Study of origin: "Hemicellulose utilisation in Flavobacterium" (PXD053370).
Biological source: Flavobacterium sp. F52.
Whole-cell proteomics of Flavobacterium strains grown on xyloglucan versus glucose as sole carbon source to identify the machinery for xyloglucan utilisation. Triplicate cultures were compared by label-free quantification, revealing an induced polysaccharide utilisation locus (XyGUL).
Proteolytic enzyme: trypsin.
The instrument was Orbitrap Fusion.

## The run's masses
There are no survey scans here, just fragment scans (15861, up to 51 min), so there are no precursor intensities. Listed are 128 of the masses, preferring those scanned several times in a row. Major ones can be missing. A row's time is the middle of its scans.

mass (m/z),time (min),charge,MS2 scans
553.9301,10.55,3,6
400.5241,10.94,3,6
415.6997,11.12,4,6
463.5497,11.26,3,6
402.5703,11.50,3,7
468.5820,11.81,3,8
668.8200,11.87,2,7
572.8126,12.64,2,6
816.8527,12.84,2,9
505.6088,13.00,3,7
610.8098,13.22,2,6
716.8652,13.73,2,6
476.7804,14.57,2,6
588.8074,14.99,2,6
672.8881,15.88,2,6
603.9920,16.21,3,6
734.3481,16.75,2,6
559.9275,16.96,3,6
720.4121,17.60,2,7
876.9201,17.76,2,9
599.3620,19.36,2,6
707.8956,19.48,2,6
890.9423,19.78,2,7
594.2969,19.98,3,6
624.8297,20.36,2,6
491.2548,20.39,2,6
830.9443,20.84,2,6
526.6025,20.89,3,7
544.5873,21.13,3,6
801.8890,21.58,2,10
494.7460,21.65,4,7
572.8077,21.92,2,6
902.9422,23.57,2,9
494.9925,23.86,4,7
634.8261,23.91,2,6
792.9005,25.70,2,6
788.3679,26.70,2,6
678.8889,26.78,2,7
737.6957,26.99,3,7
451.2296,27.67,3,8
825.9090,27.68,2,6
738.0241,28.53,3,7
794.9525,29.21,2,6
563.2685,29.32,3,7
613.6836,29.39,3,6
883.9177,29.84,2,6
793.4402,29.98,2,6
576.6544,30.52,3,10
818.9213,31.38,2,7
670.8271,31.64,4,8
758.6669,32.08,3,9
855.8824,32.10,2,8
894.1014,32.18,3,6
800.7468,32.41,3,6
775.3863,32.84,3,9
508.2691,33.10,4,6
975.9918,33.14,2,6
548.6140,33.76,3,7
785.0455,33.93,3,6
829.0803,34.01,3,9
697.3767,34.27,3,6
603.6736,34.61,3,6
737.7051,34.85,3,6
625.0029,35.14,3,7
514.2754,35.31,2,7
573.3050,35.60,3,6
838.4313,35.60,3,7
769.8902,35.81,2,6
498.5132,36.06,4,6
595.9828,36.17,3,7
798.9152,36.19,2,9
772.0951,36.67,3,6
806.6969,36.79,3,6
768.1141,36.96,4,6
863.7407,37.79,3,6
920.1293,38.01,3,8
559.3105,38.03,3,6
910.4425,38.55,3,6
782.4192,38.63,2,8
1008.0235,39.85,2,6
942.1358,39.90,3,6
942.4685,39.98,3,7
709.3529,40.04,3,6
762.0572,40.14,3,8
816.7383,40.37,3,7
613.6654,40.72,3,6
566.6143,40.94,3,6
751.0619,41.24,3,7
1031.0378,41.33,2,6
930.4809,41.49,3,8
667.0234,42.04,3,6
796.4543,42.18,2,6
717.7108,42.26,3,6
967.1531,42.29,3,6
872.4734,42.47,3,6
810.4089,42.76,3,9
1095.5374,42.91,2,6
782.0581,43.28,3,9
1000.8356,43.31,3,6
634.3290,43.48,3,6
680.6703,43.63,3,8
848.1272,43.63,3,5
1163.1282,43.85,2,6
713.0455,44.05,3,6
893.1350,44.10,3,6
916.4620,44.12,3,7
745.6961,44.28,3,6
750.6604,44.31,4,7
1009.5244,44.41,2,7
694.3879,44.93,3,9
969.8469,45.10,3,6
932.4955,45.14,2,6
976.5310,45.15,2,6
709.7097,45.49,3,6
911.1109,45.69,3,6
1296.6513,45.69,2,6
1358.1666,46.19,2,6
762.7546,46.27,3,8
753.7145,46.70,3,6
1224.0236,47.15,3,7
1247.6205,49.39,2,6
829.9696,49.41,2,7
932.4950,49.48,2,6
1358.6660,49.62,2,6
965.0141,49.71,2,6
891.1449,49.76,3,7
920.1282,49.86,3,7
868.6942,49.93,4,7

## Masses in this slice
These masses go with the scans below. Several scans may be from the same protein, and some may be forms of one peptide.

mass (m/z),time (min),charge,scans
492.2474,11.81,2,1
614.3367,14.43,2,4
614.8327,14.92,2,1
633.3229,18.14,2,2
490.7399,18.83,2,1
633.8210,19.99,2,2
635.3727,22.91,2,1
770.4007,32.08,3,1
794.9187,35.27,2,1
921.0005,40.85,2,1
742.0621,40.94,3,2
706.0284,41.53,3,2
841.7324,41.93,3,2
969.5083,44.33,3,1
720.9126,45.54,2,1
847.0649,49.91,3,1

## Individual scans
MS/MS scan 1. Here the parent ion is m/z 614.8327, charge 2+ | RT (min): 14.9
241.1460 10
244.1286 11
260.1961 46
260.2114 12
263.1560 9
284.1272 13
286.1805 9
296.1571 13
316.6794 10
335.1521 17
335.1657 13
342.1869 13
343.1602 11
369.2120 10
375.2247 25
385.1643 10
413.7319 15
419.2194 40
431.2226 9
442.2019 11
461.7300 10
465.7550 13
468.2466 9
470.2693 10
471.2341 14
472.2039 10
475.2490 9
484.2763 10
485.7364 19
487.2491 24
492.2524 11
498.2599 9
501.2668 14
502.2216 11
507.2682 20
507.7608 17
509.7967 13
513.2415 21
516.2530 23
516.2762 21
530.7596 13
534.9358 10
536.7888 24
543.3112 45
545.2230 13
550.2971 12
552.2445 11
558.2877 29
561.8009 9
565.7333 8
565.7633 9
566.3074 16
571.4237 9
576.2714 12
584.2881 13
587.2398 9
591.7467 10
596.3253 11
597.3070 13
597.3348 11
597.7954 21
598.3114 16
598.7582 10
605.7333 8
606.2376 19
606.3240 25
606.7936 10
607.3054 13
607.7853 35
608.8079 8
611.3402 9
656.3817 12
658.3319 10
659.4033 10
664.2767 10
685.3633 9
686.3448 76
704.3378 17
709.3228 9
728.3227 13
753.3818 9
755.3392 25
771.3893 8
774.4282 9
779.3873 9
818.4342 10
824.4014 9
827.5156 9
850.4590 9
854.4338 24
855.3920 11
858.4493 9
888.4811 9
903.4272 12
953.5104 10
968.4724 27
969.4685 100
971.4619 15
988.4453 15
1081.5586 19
Assignments:
260.1961 y2
263.1560 y5-H2O^2+
286.1805 b3
335.1657 b6-NH3^2+
375.2247 y3
507.7608 y9^2+
543.3112 y5
558.2877 y10^2+
606.3240 precursor-NH3^2+
658.3319 y6
686.3448 b6
854.4338 b8
969.4685 b9
Likeliest peptide: ITAERN(deam)PADLK
Probability correct: 98%
Also possible: none in contention

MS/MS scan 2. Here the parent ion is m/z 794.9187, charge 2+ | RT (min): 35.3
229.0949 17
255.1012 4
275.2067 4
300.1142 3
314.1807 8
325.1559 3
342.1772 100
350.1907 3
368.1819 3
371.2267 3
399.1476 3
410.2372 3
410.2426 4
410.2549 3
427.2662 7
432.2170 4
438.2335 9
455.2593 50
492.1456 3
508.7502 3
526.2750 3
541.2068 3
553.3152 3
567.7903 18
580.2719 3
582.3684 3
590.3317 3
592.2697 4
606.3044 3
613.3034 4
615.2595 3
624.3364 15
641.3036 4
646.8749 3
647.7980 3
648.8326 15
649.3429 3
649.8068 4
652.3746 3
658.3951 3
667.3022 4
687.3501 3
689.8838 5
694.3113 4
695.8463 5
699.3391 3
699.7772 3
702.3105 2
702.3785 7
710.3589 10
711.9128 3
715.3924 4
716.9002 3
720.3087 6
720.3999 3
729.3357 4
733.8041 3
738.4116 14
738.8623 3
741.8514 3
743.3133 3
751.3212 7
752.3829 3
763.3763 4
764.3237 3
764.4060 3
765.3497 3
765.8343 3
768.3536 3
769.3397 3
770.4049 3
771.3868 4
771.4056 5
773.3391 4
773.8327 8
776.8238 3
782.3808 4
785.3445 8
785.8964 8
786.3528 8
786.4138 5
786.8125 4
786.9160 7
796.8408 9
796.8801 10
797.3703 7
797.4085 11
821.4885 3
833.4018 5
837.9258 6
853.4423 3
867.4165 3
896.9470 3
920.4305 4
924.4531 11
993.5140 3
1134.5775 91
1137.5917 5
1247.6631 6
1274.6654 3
Assignments:
229.0949 b2
314.1807 a3
325.1559 b3-NH3
342.1772 b3
371.2267 internal IGVT
427.2662 a4
432.2170 y5-NH3
438.2335 b4-NH3
455.2593 b4
567.7903 y12^2+
580.2719 y6
624.3364 y13^2+
667.3022 y7
751.3212 y8-NH3
768.3536 y8
786.4138 precursor-NH3^2+
786.9160 precursor-NH3^2+ M+1
821.4885 b8
867.4165 y9
924.4531 y10
1134.5775 y12
1247.6631 y13
Likeliest peptide: NNIIPIGVTSMSAGSK
Probability correct: 99%
Also possible: none in contention
From: 2-iminoacetate synthase (thiH, A0AAC9GH67, Flavobacterium anhuiense)

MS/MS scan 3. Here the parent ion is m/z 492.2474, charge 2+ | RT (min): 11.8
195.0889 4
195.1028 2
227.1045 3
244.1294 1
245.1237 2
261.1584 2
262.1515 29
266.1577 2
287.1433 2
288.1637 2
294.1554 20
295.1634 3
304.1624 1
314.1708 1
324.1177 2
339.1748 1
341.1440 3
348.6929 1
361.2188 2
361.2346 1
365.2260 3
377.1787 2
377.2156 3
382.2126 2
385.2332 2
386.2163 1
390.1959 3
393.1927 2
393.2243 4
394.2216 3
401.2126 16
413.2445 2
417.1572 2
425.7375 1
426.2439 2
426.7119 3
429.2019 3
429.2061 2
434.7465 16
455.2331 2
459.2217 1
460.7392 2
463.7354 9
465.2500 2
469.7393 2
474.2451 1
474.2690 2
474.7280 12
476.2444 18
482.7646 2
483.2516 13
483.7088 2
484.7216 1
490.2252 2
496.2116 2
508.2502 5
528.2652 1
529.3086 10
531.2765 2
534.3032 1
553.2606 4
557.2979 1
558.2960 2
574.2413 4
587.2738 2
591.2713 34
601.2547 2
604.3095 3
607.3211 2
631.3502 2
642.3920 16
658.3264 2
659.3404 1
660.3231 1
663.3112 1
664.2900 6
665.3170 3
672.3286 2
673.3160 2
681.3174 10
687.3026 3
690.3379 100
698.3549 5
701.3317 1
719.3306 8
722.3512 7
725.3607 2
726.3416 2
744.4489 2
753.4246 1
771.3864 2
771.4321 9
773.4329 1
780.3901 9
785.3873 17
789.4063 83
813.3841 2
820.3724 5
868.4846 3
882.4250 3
Assignments:
195.0889 b2
245.1237 y2-NH3
262.1515 y2
266.1577 a3
294.1554 b3
295.1634 b6-H2O^2+
304.1624 b6^2+
314.1708 internal VVD
365.2260 a4
377.1787 y3
393.2243 b4
417.1572 internal DVDS
459.2217 y4-NH3
463.7354 y8^2+
476.2444 y4
483.2516 precursor-H2O^2+
508.2502 b5
574.2413 y5-NH3
591.2713 y5
607.3211 b6
672.3286 y6-H2O
673.3160 y6-NH3
690.3379 y6
722.3512 b7
771.3864 y7-H2O
789.4063 y7
Likeliest peptide: GHVVDVDSR
Probability correct: 99%
Also possible: none in contention
From: Redox protein (BB050_01123, A0AAC9D042, Flavobacterium anhuiense)

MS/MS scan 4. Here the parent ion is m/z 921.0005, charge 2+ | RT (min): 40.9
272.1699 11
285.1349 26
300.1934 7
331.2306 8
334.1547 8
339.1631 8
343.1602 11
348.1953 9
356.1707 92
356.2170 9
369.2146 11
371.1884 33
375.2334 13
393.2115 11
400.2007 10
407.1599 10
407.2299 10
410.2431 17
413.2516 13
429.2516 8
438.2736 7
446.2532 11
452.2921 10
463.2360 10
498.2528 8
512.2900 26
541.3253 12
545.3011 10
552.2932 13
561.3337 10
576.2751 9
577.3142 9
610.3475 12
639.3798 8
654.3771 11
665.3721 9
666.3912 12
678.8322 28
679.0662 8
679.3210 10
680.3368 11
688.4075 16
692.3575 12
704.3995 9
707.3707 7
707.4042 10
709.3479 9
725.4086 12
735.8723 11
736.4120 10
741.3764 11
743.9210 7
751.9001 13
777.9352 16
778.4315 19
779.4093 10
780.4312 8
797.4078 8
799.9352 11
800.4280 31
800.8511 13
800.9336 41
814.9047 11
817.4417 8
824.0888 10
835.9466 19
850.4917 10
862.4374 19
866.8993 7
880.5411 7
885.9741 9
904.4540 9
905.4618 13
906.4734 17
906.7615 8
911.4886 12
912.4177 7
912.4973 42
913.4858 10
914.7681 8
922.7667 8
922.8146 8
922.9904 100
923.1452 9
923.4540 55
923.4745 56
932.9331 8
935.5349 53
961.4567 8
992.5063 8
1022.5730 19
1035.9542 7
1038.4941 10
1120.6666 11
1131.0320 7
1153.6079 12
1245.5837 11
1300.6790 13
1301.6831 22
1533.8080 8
Assignments:
375.2334 y3
410.2431 b4-H2O
512.2900 y4
541.3253 b5
577.3142 y10^2+
688.4075 b6
707.4042 y6-H2O
725.4086 y6
800.4280 y14^2+
800.9336 y14^2+ M+1
906.4734 b8
912.4973 precursor-NH3^2+
935.5349 y8
1022.5730 y9
1153.6079 y10
1300.6790 y11
Likeliest peptide: LQVSIFMSPINVHVTR
Probability correct: 99%
Also possible: none in contention
From: Phosphatidylserine decarboxylase (NU08_3853, A0A444VTY4, Flavobacterium anhuiense)
Looks chimeric with: FHAPVIAIAGGLGSFEPR, charge 2, m/z 919.99; its peaks: y2 272.1699, b2 285.1349, b3 356.1707, b5 552.2932, b6 665.3721, b7 736.4120, y8 862.4374

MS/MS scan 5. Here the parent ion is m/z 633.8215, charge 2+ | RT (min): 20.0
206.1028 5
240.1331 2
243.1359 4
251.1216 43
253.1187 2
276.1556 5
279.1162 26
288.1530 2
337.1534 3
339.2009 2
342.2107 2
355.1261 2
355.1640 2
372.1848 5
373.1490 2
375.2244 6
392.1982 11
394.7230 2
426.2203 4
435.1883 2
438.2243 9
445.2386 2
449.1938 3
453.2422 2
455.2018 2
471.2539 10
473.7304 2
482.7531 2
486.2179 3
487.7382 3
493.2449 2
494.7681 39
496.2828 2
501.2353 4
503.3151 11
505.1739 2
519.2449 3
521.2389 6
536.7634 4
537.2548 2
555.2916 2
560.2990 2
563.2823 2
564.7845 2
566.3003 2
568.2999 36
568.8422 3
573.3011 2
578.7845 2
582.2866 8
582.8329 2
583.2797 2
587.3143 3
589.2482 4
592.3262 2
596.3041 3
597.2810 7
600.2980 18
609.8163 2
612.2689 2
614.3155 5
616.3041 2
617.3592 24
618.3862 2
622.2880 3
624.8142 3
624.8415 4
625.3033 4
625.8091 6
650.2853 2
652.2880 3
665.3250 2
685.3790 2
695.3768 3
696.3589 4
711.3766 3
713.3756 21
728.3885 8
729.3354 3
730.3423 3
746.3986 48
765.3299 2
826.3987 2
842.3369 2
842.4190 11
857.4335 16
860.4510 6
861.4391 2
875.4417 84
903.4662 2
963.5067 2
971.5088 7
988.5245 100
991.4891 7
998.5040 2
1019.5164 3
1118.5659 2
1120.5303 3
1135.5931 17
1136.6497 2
Assignments:
251.1216 a2
276.1556 y2
279.1162 b2
342.2107 internal NKV
372.1848 internal ENK
375.2244 y3
392.1982 b3
438.2243 y7^2+
471.2539 internal ENKV
486.2179 internal LEEN
487.7382 b8-NH3^2+
493.2449 a4
494.7681 y8^2+
503.3151 y4
519.2449 internal FLEE
521.2389 b4
568.2999 y9^2+
617.3592 y5
622.2880 a5
624.8142 precursor-H2O^2+
625.3033 precursor-NH3^2+
625.8091 precursor-NH3^2+ M+1
650.2853 b5
728.3885 y6-H2O
746.3986 y6
857.4335 y7-H2O
875.4417 y7
971.5088 y8-NH3
988.5245 y8
991.4891 b8
1118.5659 y9-NH3
1120.5303 b9
1135.5931 y9
Likeliest peptide: MFLEENKVEK
Probability correct: 99%
Also possible: none in contention
From: TonB-dependent receptor (BB050_00206, A0AAC9D0G1, Flavobacterium anhuiense)

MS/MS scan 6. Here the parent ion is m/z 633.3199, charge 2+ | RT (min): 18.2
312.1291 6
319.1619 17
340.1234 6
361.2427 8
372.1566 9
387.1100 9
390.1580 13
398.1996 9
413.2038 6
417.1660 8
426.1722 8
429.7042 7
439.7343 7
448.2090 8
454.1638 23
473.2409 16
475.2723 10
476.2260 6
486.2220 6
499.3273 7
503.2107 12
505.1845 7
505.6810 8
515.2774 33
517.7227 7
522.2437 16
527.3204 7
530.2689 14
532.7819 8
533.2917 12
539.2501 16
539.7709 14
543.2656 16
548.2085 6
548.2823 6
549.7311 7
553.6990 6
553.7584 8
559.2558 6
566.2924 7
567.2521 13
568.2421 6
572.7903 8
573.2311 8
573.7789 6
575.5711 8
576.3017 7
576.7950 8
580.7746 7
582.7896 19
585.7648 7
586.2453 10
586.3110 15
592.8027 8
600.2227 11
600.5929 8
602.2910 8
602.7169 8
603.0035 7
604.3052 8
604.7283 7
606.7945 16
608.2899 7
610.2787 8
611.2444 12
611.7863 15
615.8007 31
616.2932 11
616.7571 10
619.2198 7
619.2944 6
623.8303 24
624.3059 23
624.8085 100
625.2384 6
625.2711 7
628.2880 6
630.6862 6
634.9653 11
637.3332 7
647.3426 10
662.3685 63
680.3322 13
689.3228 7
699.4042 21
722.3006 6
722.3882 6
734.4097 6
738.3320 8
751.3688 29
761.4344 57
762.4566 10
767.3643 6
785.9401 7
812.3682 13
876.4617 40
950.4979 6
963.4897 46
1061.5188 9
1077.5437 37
Assignments:
319.1619 y3
340.1234 internal SDH
426.1722 a4
454.1638 b4
475.2723 y9^2+
515.2774 y5
532.7819 y10^2+
539.2501 a5
567.2521 b5
576.3017 y11^2+
586.3110 y6
624.8085 precursor-NH3^2+
680.3322 b6
699.4042 y7
751.3688 b7
Likeliest peptide: NSDHILAPVDGK
Probability correct: 90%
Also possible: none in contention
From: Phosphatidylserine decarboxylase (NU08_3853, A0A444VTY4, Flavobacterium anhuiense)

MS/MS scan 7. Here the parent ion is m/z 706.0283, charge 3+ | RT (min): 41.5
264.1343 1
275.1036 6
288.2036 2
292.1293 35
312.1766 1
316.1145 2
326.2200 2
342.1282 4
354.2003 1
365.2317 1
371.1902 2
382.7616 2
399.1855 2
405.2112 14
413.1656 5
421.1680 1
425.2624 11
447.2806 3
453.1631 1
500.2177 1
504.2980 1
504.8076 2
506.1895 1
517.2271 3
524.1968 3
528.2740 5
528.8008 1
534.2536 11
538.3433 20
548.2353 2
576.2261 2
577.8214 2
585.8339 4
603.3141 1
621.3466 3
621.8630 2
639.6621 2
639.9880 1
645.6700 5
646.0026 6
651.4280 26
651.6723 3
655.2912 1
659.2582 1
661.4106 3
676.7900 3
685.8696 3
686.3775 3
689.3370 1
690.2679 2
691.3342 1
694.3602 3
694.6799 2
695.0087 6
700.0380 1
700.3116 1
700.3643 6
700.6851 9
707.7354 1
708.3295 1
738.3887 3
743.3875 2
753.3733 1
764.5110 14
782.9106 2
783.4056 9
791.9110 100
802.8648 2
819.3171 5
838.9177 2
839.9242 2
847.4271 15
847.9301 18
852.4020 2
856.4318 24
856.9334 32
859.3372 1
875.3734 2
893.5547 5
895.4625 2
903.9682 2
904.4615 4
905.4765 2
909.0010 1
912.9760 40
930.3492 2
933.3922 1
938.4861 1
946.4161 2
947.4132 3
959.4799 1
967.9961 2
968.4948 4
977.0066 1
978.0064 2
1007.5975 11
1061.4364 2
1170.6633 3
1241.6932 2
Assignments:
264.1343 a2
275.1036 b2-NH3
288.2036 y2
292.1293 b2
316.1145 internal DEA
326.2200 y5^2+
342.1282 internal EPD
371.1902 internal QIE
382.7616 y6^2+
405.2112 b3
413.1656 internal PDEA
425.2624 y3
447.2806 y7^2+
504.2980 y8^2+
517.2271 b4-NH3
534.2536 b4
538.3433 y4
576.2261 internal PDEAY
585.8339 y9^2+
621.3466 y10^2+
651.4280 y5
651.6723 y16^3+
685.8696 y11^2+
686.3775 y11^2+ M+1
690.2679 internal PDEAYN
743.3875 y12^2+
764.5110 y6
782.9106 y13-H2O^2+
783.4056 y13-NH3^2+
791.9110 y13^2+
847.4271 y14-H2O^2+
847.9301 y14-NH3^2+
856.4318 y14^2+
856.9334 y14^2+ M+1
875.3734 b7
893.5547 y7
903.9682 y15-H2O^2+
904.4615 y15-NH3^2+
912.9760 y15^2+
946.4161 b8
967.9961 y16-H2O^2+
968.4948 y16-NH3^2+
977.0066 y16^2+
1007.5975 y8
1170.6633 y9
1241.6932 y10
Likeliest peptide: YQIEPDEAYNEIILHIR
Probability correct: 99%
Also possible: none in contention
From: TonB-dependent receptor (BB050_00206, A0AAC9D0G1, Flavobacterium anhuiense)

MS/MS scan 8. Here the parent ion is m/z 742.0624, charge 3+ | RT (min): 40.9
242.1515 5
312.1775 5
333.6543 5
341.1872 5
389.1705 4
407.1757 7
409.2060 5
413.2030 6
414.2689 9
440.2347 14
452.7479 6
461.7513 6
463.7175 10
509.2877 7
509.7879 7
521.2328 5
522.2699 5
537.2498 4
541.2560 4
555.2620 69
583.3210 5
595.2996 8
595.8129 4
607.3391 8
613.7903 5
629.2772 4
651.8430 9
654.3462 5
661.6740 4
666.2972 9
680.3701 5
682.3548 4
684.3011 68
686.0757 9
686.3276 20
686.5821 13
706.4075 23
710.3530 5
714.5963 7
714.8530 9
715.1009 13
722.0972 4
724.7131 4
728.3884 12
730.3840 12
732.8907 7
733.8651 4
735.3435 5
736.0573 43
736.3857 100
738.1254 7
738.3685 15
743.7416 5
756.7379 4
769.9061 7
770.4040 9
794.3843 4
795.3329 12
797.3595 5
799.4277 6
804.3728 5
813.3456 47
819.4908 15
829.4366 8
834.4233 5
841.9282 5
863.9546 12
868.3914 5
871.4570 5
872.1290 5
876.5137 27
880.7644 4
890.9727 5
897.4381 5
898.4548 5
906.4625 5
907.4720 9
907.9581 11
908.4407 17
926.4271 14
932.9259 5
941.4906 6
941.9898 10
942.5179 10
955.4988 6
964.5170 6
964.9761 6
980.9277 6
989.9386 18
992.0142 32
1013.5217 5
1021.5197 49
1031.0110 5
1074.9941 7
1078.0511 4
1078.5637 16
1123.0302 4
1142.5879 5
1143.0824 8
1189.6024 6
Assignments:
242.1515 b2
414.2689 y4
452.7479 b8-H2O^2+
461.7513 b8^2+
509.2877 b9-H2O^2+
509.7879 b9-H2O^2+ M+1
583.3210 b10-NH3^2+
595.2996 y11^2+
651.8430 y12^2+
680.3701 y6
736.0573 precursor-H2O^3+
736.3857 precursor-NH3^3+
769.9061 y14^2+
770.4040 y14^2+ M+1
834.4233 y15^2+
890.9727 y16^2+
897.4381 b16-NH3^2+
941.4906 y17^2+
941.9898 y17^2+ M+1
992.0142 y18^2+
1031.0110 b19-NH3^2+
1189.6024 y11
Likeliest peptide: QLTTLEHVLFGGFTHEPAVK
Probability correct: 90%
Also possible: none in contention

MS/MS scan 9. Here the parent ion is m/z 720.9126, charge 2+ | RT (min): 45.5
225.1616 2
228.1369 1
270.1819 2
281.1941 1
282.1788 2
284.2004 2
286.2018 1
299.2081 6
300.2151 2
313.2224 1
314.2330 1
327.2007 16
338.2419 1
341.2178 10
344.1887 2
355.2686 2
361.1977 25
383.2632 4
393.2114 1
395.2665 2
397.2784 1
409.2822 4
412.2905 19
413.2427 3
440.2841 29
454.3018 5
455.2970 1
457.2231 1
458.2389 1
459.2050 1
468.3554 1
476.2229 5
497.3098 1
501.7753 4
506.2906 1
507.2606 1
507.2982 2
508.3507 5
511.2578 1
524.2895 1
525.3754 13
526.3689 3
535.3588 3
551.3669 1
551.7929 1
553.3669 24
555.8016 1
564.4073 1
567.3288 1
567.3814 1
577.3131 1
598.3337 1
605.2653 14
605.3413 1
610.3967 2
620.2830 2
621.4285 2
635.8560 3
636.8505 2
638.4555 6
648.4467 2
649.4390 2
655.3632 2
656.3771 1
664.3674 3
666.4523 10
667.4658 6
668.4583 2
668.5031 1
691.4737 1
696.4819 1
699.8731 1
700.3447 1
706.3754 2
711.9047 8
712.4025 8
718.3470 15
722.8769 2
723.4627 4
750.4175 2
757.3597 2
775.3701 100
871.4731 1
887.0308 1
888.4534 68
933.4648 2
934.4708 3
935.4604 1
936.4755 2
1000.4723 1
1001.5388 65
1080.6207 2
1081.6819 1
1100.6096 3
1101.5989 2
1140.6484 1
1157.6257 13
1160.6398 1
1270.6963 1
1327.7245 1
Assignments:
270.1819 internal LGV
284.2004 b3
313.2224 a4
327.2007 internal GLGV
341.2178 b4
361.1977 y2
383.2632 internal LGVL
397.2784 internal LLGL
412.2905 a5
440.2841 b5
476.2229 y3
525.3754 a6
535.3588 b6-H2O
553.3669 b6
605.2653 y4
635.8560 y11^2+
638.4555 a7
648.4467 b7-H2O
655.3632 y12-H2O^2+
664.3674 y12^2+
666.4523 b7
700.3447 y5-H2O
711.9047 precursor-H2O^2+
712.4025 precursor-NH3^2+
718.3470 y5
723.4627 b8
757.3597 y6-H2O
775.3701 y6
888.4534 y7
1001.5388 y8
1080.6207 b11
1100.6096 y9
1157.6257 y10
1270.6963 y11
1327.7245 y12
Likeliest peptide: IGLGVLLGLEDWR
Probability correct: 99%
Also possible: none in contention
From: 2-iminoacetate synthase (thiH, A0AAC9GH67, Flavobacterium anhuiense)

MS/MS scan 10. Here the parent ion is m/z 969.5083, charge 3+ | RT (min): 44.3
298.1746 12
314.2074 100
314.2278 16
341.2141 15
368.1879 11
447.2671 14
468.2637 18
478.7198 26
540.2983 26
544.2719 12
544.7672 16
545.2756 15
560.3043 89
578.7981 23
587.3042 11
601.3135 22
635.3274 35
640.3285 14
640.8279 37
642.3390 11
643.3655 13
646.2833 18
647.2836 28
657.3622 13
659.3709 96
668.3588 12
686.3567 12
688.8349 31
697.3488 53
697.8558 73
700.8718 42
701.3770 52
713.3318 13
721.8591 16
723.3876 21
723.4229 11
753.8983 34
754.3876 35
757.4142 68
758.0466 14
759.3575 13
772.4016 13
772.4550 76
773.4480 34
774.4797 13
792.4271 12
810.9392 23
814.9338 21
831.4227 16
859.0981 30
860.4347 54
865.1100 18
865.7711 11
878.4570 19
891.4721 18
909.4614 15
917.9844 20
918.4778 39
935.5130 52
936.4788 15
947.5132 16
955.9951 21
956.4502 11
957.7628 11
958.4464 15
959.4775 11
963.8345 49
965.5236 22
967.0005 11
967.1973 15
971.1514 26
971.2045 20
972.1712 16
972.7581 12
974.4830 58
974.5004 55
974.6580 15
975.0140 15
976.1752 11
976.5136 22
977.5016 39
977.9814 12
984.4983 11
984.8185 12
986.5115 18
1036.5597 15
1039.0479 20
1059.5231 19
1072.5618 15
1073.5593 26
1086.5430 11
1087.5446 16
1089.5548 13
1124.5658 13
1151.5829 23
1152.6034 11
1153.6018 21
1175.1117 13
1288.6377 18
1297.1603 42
Assignments:
314.2074 b3
341.2141 internal LIN
468.2637 y8^2+
540.2983 b5
560.3043 y5
635.3274 b11-H2O^2+
640.3285 y11^2+
642.3390 y6-NH3
659.3709 y6
688.8349 y12-NH3^2+
697.3488 y12^2+
697.8558 y12^2+ M+1
753.8983 y13^2+
757.4142 b13^2+
772.4550 y7
865.1100 y22^3+
918.4778 y8-NH3
935.5130 y8
963.8345 precursor-NH3^3+
977.5016 b17-H2O^2+
986.5115 b17^2+
1036.5597 y9
1059.5231 b18-NH3^2+
1151.5829 y10
1175.1117 y20-H2O^2+
1288.6377 y22-NH3^2+
1297.1603 y22^2+
Likeliest peptide: SLIPEEFEIKTLINQDTYLVNGELK
Probability correct: 90%
Also possible: none in contention

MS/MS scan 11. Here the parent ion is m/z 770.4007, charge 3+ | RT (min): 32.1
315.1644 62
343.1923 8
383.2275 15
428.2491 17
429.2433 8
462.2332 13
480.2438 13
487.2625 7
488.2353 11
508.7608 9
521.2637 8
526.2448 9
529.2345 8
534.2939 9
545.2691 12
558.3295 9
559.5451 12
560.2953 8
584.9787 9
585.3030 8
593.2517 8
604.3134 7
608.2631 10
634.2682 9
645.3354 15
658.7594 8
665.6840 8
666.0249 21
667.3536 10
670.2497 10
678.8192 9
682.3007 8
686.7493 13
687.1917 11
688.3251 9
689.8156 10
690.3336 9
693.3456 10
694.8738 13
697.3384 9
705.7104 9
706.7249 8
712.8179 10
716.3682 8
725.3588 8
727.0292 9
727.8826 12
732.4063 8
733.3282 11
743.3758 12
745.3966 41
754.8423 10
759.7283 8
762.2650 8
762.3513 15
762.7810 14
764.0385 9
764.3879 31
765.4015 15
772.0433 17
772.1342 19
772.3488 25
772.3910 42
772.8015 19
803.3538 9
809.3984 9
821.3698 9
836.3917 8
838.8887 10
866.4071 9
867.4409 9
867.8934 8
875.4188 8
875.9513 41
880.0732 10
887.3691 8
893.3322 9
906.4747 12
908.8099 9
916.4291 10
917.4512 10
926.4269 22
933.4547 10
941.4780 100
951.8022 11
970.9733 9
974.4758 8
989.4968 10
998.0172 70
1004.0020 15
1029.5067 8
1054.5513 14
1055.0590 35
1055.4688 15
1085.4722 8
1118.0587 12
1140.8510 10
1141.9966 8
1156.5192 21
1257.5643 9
Assignments:
315.1644 b3
428.2491 b4
462.2332 internal NFTV
645.3354 y11^2+
688.3251 b12-NH3^2+
694.8738 y12^2+
745.3966 y13^2+
764.3879 precursor-H2O^3+
838.8887 b15-H2O^2+
867.4409 y15-NH3^2+
875.9513 y15^2+
941.4780 y16^2+
989.4968 y17-NH3^2+
998.0172 y17^2+
1004.0020 b18^2+
1029.5067 y9-NH3
1054.5513 y18^2+
1055.0590 y18^2+ M+1
Likeliest peptide: SNLLMNFTVDKENSTVNVKR
Probability correct: 90%
Also possible: none in contention

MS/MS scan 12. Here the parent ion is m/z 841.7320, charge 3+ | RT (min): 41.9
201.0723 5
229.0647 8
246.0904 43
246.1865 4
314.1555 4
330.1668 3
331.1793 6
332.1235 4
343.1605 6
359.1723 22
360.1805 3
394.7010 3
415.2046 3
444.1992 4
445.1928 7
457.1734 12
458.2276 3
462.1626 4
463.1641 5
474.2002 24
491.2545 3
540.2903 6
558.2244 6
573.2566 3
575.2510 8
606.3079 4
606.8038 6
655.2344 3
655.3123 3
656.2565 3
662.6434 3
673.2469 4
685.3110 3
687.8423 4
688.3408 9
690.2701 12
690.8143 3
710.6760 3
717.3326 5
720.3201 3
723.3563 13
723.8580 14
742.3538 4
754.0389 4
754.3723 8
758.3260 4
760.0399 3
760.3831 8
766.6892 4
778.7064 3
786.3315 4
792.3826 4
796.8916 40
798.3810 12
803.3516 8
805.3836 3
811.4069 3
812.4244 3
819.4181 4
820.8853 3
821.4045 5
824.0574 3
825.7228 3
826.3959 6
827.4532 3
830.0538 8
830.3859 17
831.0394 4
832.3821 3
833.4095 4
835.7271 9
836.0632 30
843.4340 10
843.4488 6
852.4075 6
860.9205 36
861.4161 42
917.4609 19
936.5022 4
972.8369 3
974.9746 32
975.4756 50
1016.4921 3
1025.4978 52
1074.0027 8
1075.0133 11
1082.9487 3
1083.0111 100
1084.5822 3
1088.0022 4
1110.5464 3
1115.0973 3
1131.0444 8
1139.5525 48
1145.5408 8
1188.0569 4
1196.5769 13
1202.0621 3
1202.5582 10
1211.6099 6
Assignments:
229.0647 b2-NH3
246.0904 b2
330.1668 internal IDT
331.1793 a3
343.1605 internal NID
359.1723 b3
445.1928 internal IDTD
457.1734 b4-NH3
474.2002 b4
491.2545 y8^2+
540.2903 y4
558.2244 b5-NH3
575.2510 b5
606.3079 y10^2+
655.3123 y5
673.2469 b6-NH3
687.8423 y11^2+
690.2701 b6
723.3563 y12^2+
723.8580 y12^2+ M+1
760.0399 y19^3+
786.3315 b7-NH3
796.8916 y13^2+
803.3516 b7
811.4069 y6
835.7271 precursor-H2O^3+
836.0632 precursor-NH3^3+
852.4075 y14-NH3^2+
860.9205 y14^2+
861.4161 y14^2+ M+1
917.4609 y15^2+
974.9746 y16^2+
975.4756 y16^2+ M+1
1016.4921 y17-H2O^2+
1025.4978 y17^2+
1074.0027 b18^2+
1083.0111 y18^2+
1110.5464 y9
1131.0444 y19-NH3^2+
1139.5525 y19^2+
1188.0569 y20-NH3^2+
1196.5769 y20^2+
1211.6099 y10
Likeliest peptide: MNIDTDLQFAYTEGIRDYMVK
Probability correct: 99%
Also possible: none in contention

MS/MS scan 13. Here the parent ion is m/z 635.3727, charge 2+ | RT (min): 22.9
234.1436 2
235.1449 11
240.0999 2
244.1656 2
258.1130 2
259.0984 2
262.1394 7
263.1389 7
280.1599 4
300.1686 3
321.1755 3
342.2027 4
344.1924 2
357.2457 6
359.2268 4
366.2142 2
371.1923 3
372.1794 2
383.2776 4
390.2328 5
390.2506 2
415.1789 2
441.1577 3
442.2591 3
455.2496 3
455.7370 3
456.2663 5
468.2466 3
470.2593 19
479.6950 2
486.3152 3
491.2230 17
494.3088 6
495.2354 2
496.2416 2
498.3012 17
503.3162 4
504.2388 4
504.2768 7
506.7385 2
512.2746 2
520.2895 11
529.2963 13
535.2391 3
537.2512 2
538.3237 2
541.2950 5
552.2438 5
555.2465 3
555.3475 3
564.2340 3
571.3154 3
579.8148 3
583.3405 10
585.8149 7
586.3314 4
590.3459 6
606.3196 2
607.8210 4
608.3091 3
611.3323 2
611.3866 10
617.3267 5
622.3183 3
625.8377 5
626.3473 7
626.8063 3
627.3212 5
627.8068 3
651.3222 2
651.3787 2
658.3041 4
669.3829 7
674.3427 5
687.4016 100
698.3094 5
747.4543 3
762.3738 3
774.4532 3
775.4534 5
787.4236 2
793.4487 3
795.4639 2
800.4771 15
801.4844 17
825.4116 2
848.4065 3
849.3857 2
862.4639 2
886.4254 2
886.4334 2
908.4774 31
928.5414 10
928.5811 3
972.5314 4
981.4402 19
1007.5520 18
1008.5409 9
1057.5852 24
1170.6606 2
Assignments:
262.1394 y2
342.2027 b3
371.1923 internal IEQ
390.2328 y3
456.2663 y8-NH3^2+
468.2466 internal EQIP
470.2593 b4
503.3162 y4
520.2895 y9-H2O^2+
529.2963 y9^2+
541.2950 internal PSIKD
555.3475 a5
583.3405 b5
590.3459 y5
669.3829 y6-H2O
687.4016 y6
800.4771 y7
928.5414 y8
1057.5852 y9
1170.6606 y10
Likeliest peptide: VIEQIPSIKDK
Probability correct: 99%
Also possible: none in contention
From: TonB-dependent receptor (BB050_00206, A0AAC9D0G1, Flavobacterium anhuiense)
Looks chimeric with: RLLDIYSSSSK, charge 2, m/z 634.84; its peaks: y2 234.1436, y3 321.1755, b3 383.2776, y5 495.2354, b4 498.3012, b5 611.3866, y6 658.3041

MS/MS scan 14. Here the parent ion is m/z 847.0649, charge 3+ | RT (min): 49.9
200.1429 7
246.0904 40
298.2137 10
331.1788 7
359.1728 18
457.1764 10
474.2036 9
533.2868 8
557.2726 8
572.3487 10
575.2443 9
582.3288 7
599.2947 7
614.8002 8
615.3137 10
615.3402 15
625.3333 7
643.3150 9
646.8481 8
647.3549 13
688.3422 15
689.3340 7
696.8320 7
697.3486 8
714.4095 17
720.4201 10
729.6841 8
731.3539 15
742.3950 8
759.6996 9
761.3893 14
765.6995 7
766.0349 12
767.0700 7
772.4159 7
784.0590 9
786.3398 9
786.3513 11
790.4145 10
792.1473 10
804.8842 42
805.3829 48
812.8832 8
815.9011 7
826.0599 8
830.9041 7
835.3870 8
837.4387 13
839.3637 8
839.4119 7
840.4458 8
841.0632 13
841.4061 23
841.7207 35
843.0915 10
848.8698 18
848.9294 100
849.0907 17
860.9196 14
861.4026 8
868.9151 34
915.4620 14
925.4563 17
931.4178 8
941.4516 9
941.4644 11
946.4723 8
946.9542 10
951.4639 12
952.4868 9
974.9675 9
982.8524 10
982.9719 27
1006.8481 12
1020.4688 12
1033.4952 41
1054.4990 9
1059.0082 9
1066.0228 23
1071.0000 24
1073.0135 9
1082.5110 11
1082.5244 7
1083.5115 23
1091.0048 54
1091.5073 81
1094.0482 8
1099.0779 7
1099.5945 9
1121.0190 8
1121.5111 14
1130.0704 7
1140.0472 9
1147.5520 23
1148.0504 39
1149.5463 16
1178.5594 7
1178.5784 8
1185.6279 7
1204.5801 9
Relative to scan 12, the neutral mass is about 16.00 Da heavier. Shared peaks include that scan's b2, b3, b4 and b5. Shifted by that mass, divided by the ion's charge: scan 12's y12^2+ to 731.3539, y13^2+ to 804.8842, y14^2+ to 868.9151, y15^2+ to 925.4563, y16^2+ to 982.9719.
Assignments:
246.0904 b2
331.1788 a3
359.1728 b3
457.1764 b4-NH3
474.2036 b4
575.2443 b5
731.3539 y12^2+
786.3398 b7-NH3
804.8842 y13^2+
805.3829 y13^2+ M+1
841.0632 precursor-H2O^3+
868.9151 y14^2+
925.4563 y15^2+
931.4178 b8
982.9719 y16^2+
1033.4952 y17^2+
1059.0082 y18-CH4SO^2+
1082.5110 y18-NH3^2+
1091.0048 y18^2+
1091.5073 y18^2+ M+1
1147.5520 y19^2+
1148.0504 y19^2+ M+1
1204.5801 y20^2+
Likeliest peptide: MNIDTDLQFAYTEGIRDYM(ox)VK
Probability correct: 99%
Also possible: none in contention

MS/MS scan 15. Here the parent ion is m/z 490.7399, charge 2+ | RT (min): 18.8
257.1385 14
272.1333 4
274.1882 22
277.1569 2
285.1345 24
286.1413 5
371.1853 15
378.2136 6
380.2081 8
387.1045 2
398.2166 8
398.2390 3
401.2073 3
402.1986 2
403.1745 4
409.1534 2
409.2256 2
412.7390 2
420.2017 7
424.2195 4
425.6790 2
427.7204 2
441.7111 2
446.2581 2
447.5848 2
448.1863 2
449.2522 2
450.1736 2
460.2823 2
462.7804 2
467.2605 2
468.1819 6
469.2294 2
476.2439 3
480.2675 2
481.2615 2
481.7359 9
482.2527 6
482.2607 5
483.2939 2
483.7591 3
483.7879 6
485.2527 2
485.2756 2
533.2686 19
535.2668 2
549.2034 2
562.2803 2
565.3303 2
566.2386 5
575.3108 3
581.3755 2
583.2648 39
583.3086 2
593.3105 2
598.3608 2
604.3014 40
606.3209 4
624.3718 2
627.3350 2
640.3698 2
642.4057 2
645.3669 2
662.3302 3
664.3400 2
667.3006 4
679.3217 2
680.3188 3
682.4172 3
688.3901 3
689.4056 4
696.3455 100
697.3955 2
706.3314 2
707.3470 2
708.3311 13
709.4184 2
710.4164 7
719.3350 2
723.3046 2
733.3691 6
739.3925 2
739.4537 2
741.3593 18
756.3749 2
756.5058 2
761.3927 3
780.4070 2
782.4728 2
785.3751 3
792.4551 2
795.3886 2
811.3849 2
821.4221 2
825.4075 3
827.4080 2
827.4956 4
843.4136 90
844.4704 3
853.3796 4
Assignments:
257.1385 a2
272.1333 y2-NH3
285.1345 b2
380.2081 b3-H2O
398.2166 b3
403.1745 y3-NH3
409.1534 internal YMN
420.2017 y3
424.2195 internal FIY
481.7359 precursor-H2O^2+
566.2386 y4-NH3
583.2648 y4
679.3217 y5-NH3
696.3455 y5
843.4136 y6
Likeliest peptide: HFIYMNR
Probability correct: 98%
Also possible: none in contention
From: Protein kinase domain-containing protein (ubiB, A0AAC9GIQ7, Flavobacterium anhuiense)

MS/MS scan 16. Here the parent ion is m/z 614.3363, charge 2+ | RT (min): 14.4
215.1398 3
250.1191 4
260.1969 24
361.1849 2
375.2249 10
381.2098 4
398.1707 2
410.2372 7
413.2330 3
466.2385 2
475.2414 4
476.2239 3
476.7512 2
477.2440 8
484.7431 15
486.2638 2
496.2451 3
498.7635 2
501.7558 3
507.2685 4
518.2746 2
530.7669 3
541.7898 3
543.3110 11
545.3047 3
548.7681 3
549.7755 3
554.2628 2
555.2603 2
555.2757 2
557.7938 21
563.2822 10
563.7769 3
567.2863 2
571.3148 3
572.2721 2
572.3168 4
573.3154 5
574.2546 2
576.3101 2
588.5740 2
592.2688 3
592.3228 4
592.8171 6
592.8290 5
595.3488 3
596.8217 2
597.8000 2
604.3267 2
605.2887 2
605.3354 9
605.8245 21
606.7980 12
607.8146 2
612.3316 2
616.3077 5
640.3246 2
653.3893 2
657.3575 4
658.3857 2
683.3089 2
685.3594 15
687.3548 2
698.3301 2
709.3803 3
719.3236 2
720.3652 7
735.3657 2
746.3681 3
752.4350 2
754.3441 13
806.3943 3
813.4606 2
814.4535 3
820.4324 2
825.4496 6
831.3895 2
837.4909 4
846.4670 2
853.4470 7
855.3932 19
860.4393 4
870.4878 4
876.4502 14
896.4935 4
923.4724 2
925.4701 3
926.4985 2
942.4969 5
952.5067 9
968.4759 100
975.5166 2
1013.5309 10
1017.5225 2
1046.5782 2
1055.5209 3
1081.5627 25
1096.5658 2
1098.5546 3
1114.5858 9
Compared with scan 1, the neutral mass is about 0.99 Da lighter. Recurring here: scan 1's y2, y3 and y5. Moved by the same mass, divided by the ion's charge: scan 1's b6 to 685.3594, b8 to 853.4470, b9 to 968.4759, y9^2+ to 507.2685, y10^2+ to 557.7938.
Assignments:
215.1398 b2
260.1969 y2
375.2249 y3
476.2239 b9-NH3^2+
484.7431 b9^2+
498.7635 y9-NH3^2+
507.2685 y9^2+
543.3110 y5
557.7938 y10^2+
571.3148 b5
605.3354 precursor-H2O^2+
605.8245 precursor-NH3^2+
640.3246 y6-NH3
657.3575 y6
685.3594 b6
813.4606 y7
825.4496 a8
853.4470 b8
925.4701 y8-NH3
942.4969 y8
968.4759 b9
1013.5309 y9
1081.5627 b10
1096.5658 y10-H2O
1114.5858 y10
Likeliest peptide: ITAERNPADLK
Probability correct: 99%
Also possible: none in contention

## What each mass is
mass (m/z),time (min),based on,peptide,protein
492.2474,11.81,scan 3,GHVVDVDSR,Redox protein (A0AAC9D042)
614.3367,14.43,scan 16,ITAERNPADLK,-
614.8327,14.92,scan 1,ITAERN(deam)PADLK,-
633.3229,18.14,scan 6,NSDHILAPVDGK,Phosphatidylserine decarboxylase (A0A444VTY4)
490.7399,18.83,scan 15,HFIYMNR,ubiB
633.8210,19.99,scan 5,MFLEENKVEK,TonB-dependent receptor (A0AAC9D0G1)
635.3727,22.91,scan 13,VIEQIPSIKDK,TonB-dependent receptor (A0AAC9D0G1)
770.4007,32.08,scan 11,SNLLMNFTVDKENSTVNVKR,-
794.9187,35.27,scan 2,NNIIPIGVTSMSAGSK,thiH
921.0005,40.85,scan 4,LQVSIFMSPINVHVTR,Phosphatidylserine decarboxylase (A0A444VTY4)
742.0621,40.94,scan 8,QLTTLEHVLFGGFTHEPAVK,-
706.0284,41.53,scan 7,YQIEPDEAYNEIILHIR,TonB-dependent receptor (A0AAC9D0G1)
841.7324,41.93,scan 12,MNIDTDLQFAYTEGIRDYMVK,-
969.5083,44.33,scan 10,SLIPEEFEIKTLINQDTYLVNGELK,-
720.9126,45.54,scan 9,IGLGVLLGLEDWR,thiH
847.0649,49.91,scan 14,MNIDTDLQFAYTEGIRDYM(ox)VK,-

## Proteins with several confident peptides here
- Scans 2 and 9: 2 peptides of 2-iminoacetate synthase (thiH, A0AAC9GH67, Flavobacterium anhuiense). These scans cover residues 220-232 and 307-322 of its 370 residues.
- Scans 4 and 6: 2 peptides of Phosphatidylserine decarboxylase (NU08_3853, A0A444VTY4, Flavobacterium anhuiense). These scans cover residues 62-73 and 91-106 of its 217 residues.
- Scans 5, 7 and 13: 3 peptides of TonB-dependent receptor (BB050_00206, A0AAC9D0G1, Flavobacterium anhuiense). These scans cover residues 12-22, 140-156 and 280-289 of its 486 residues.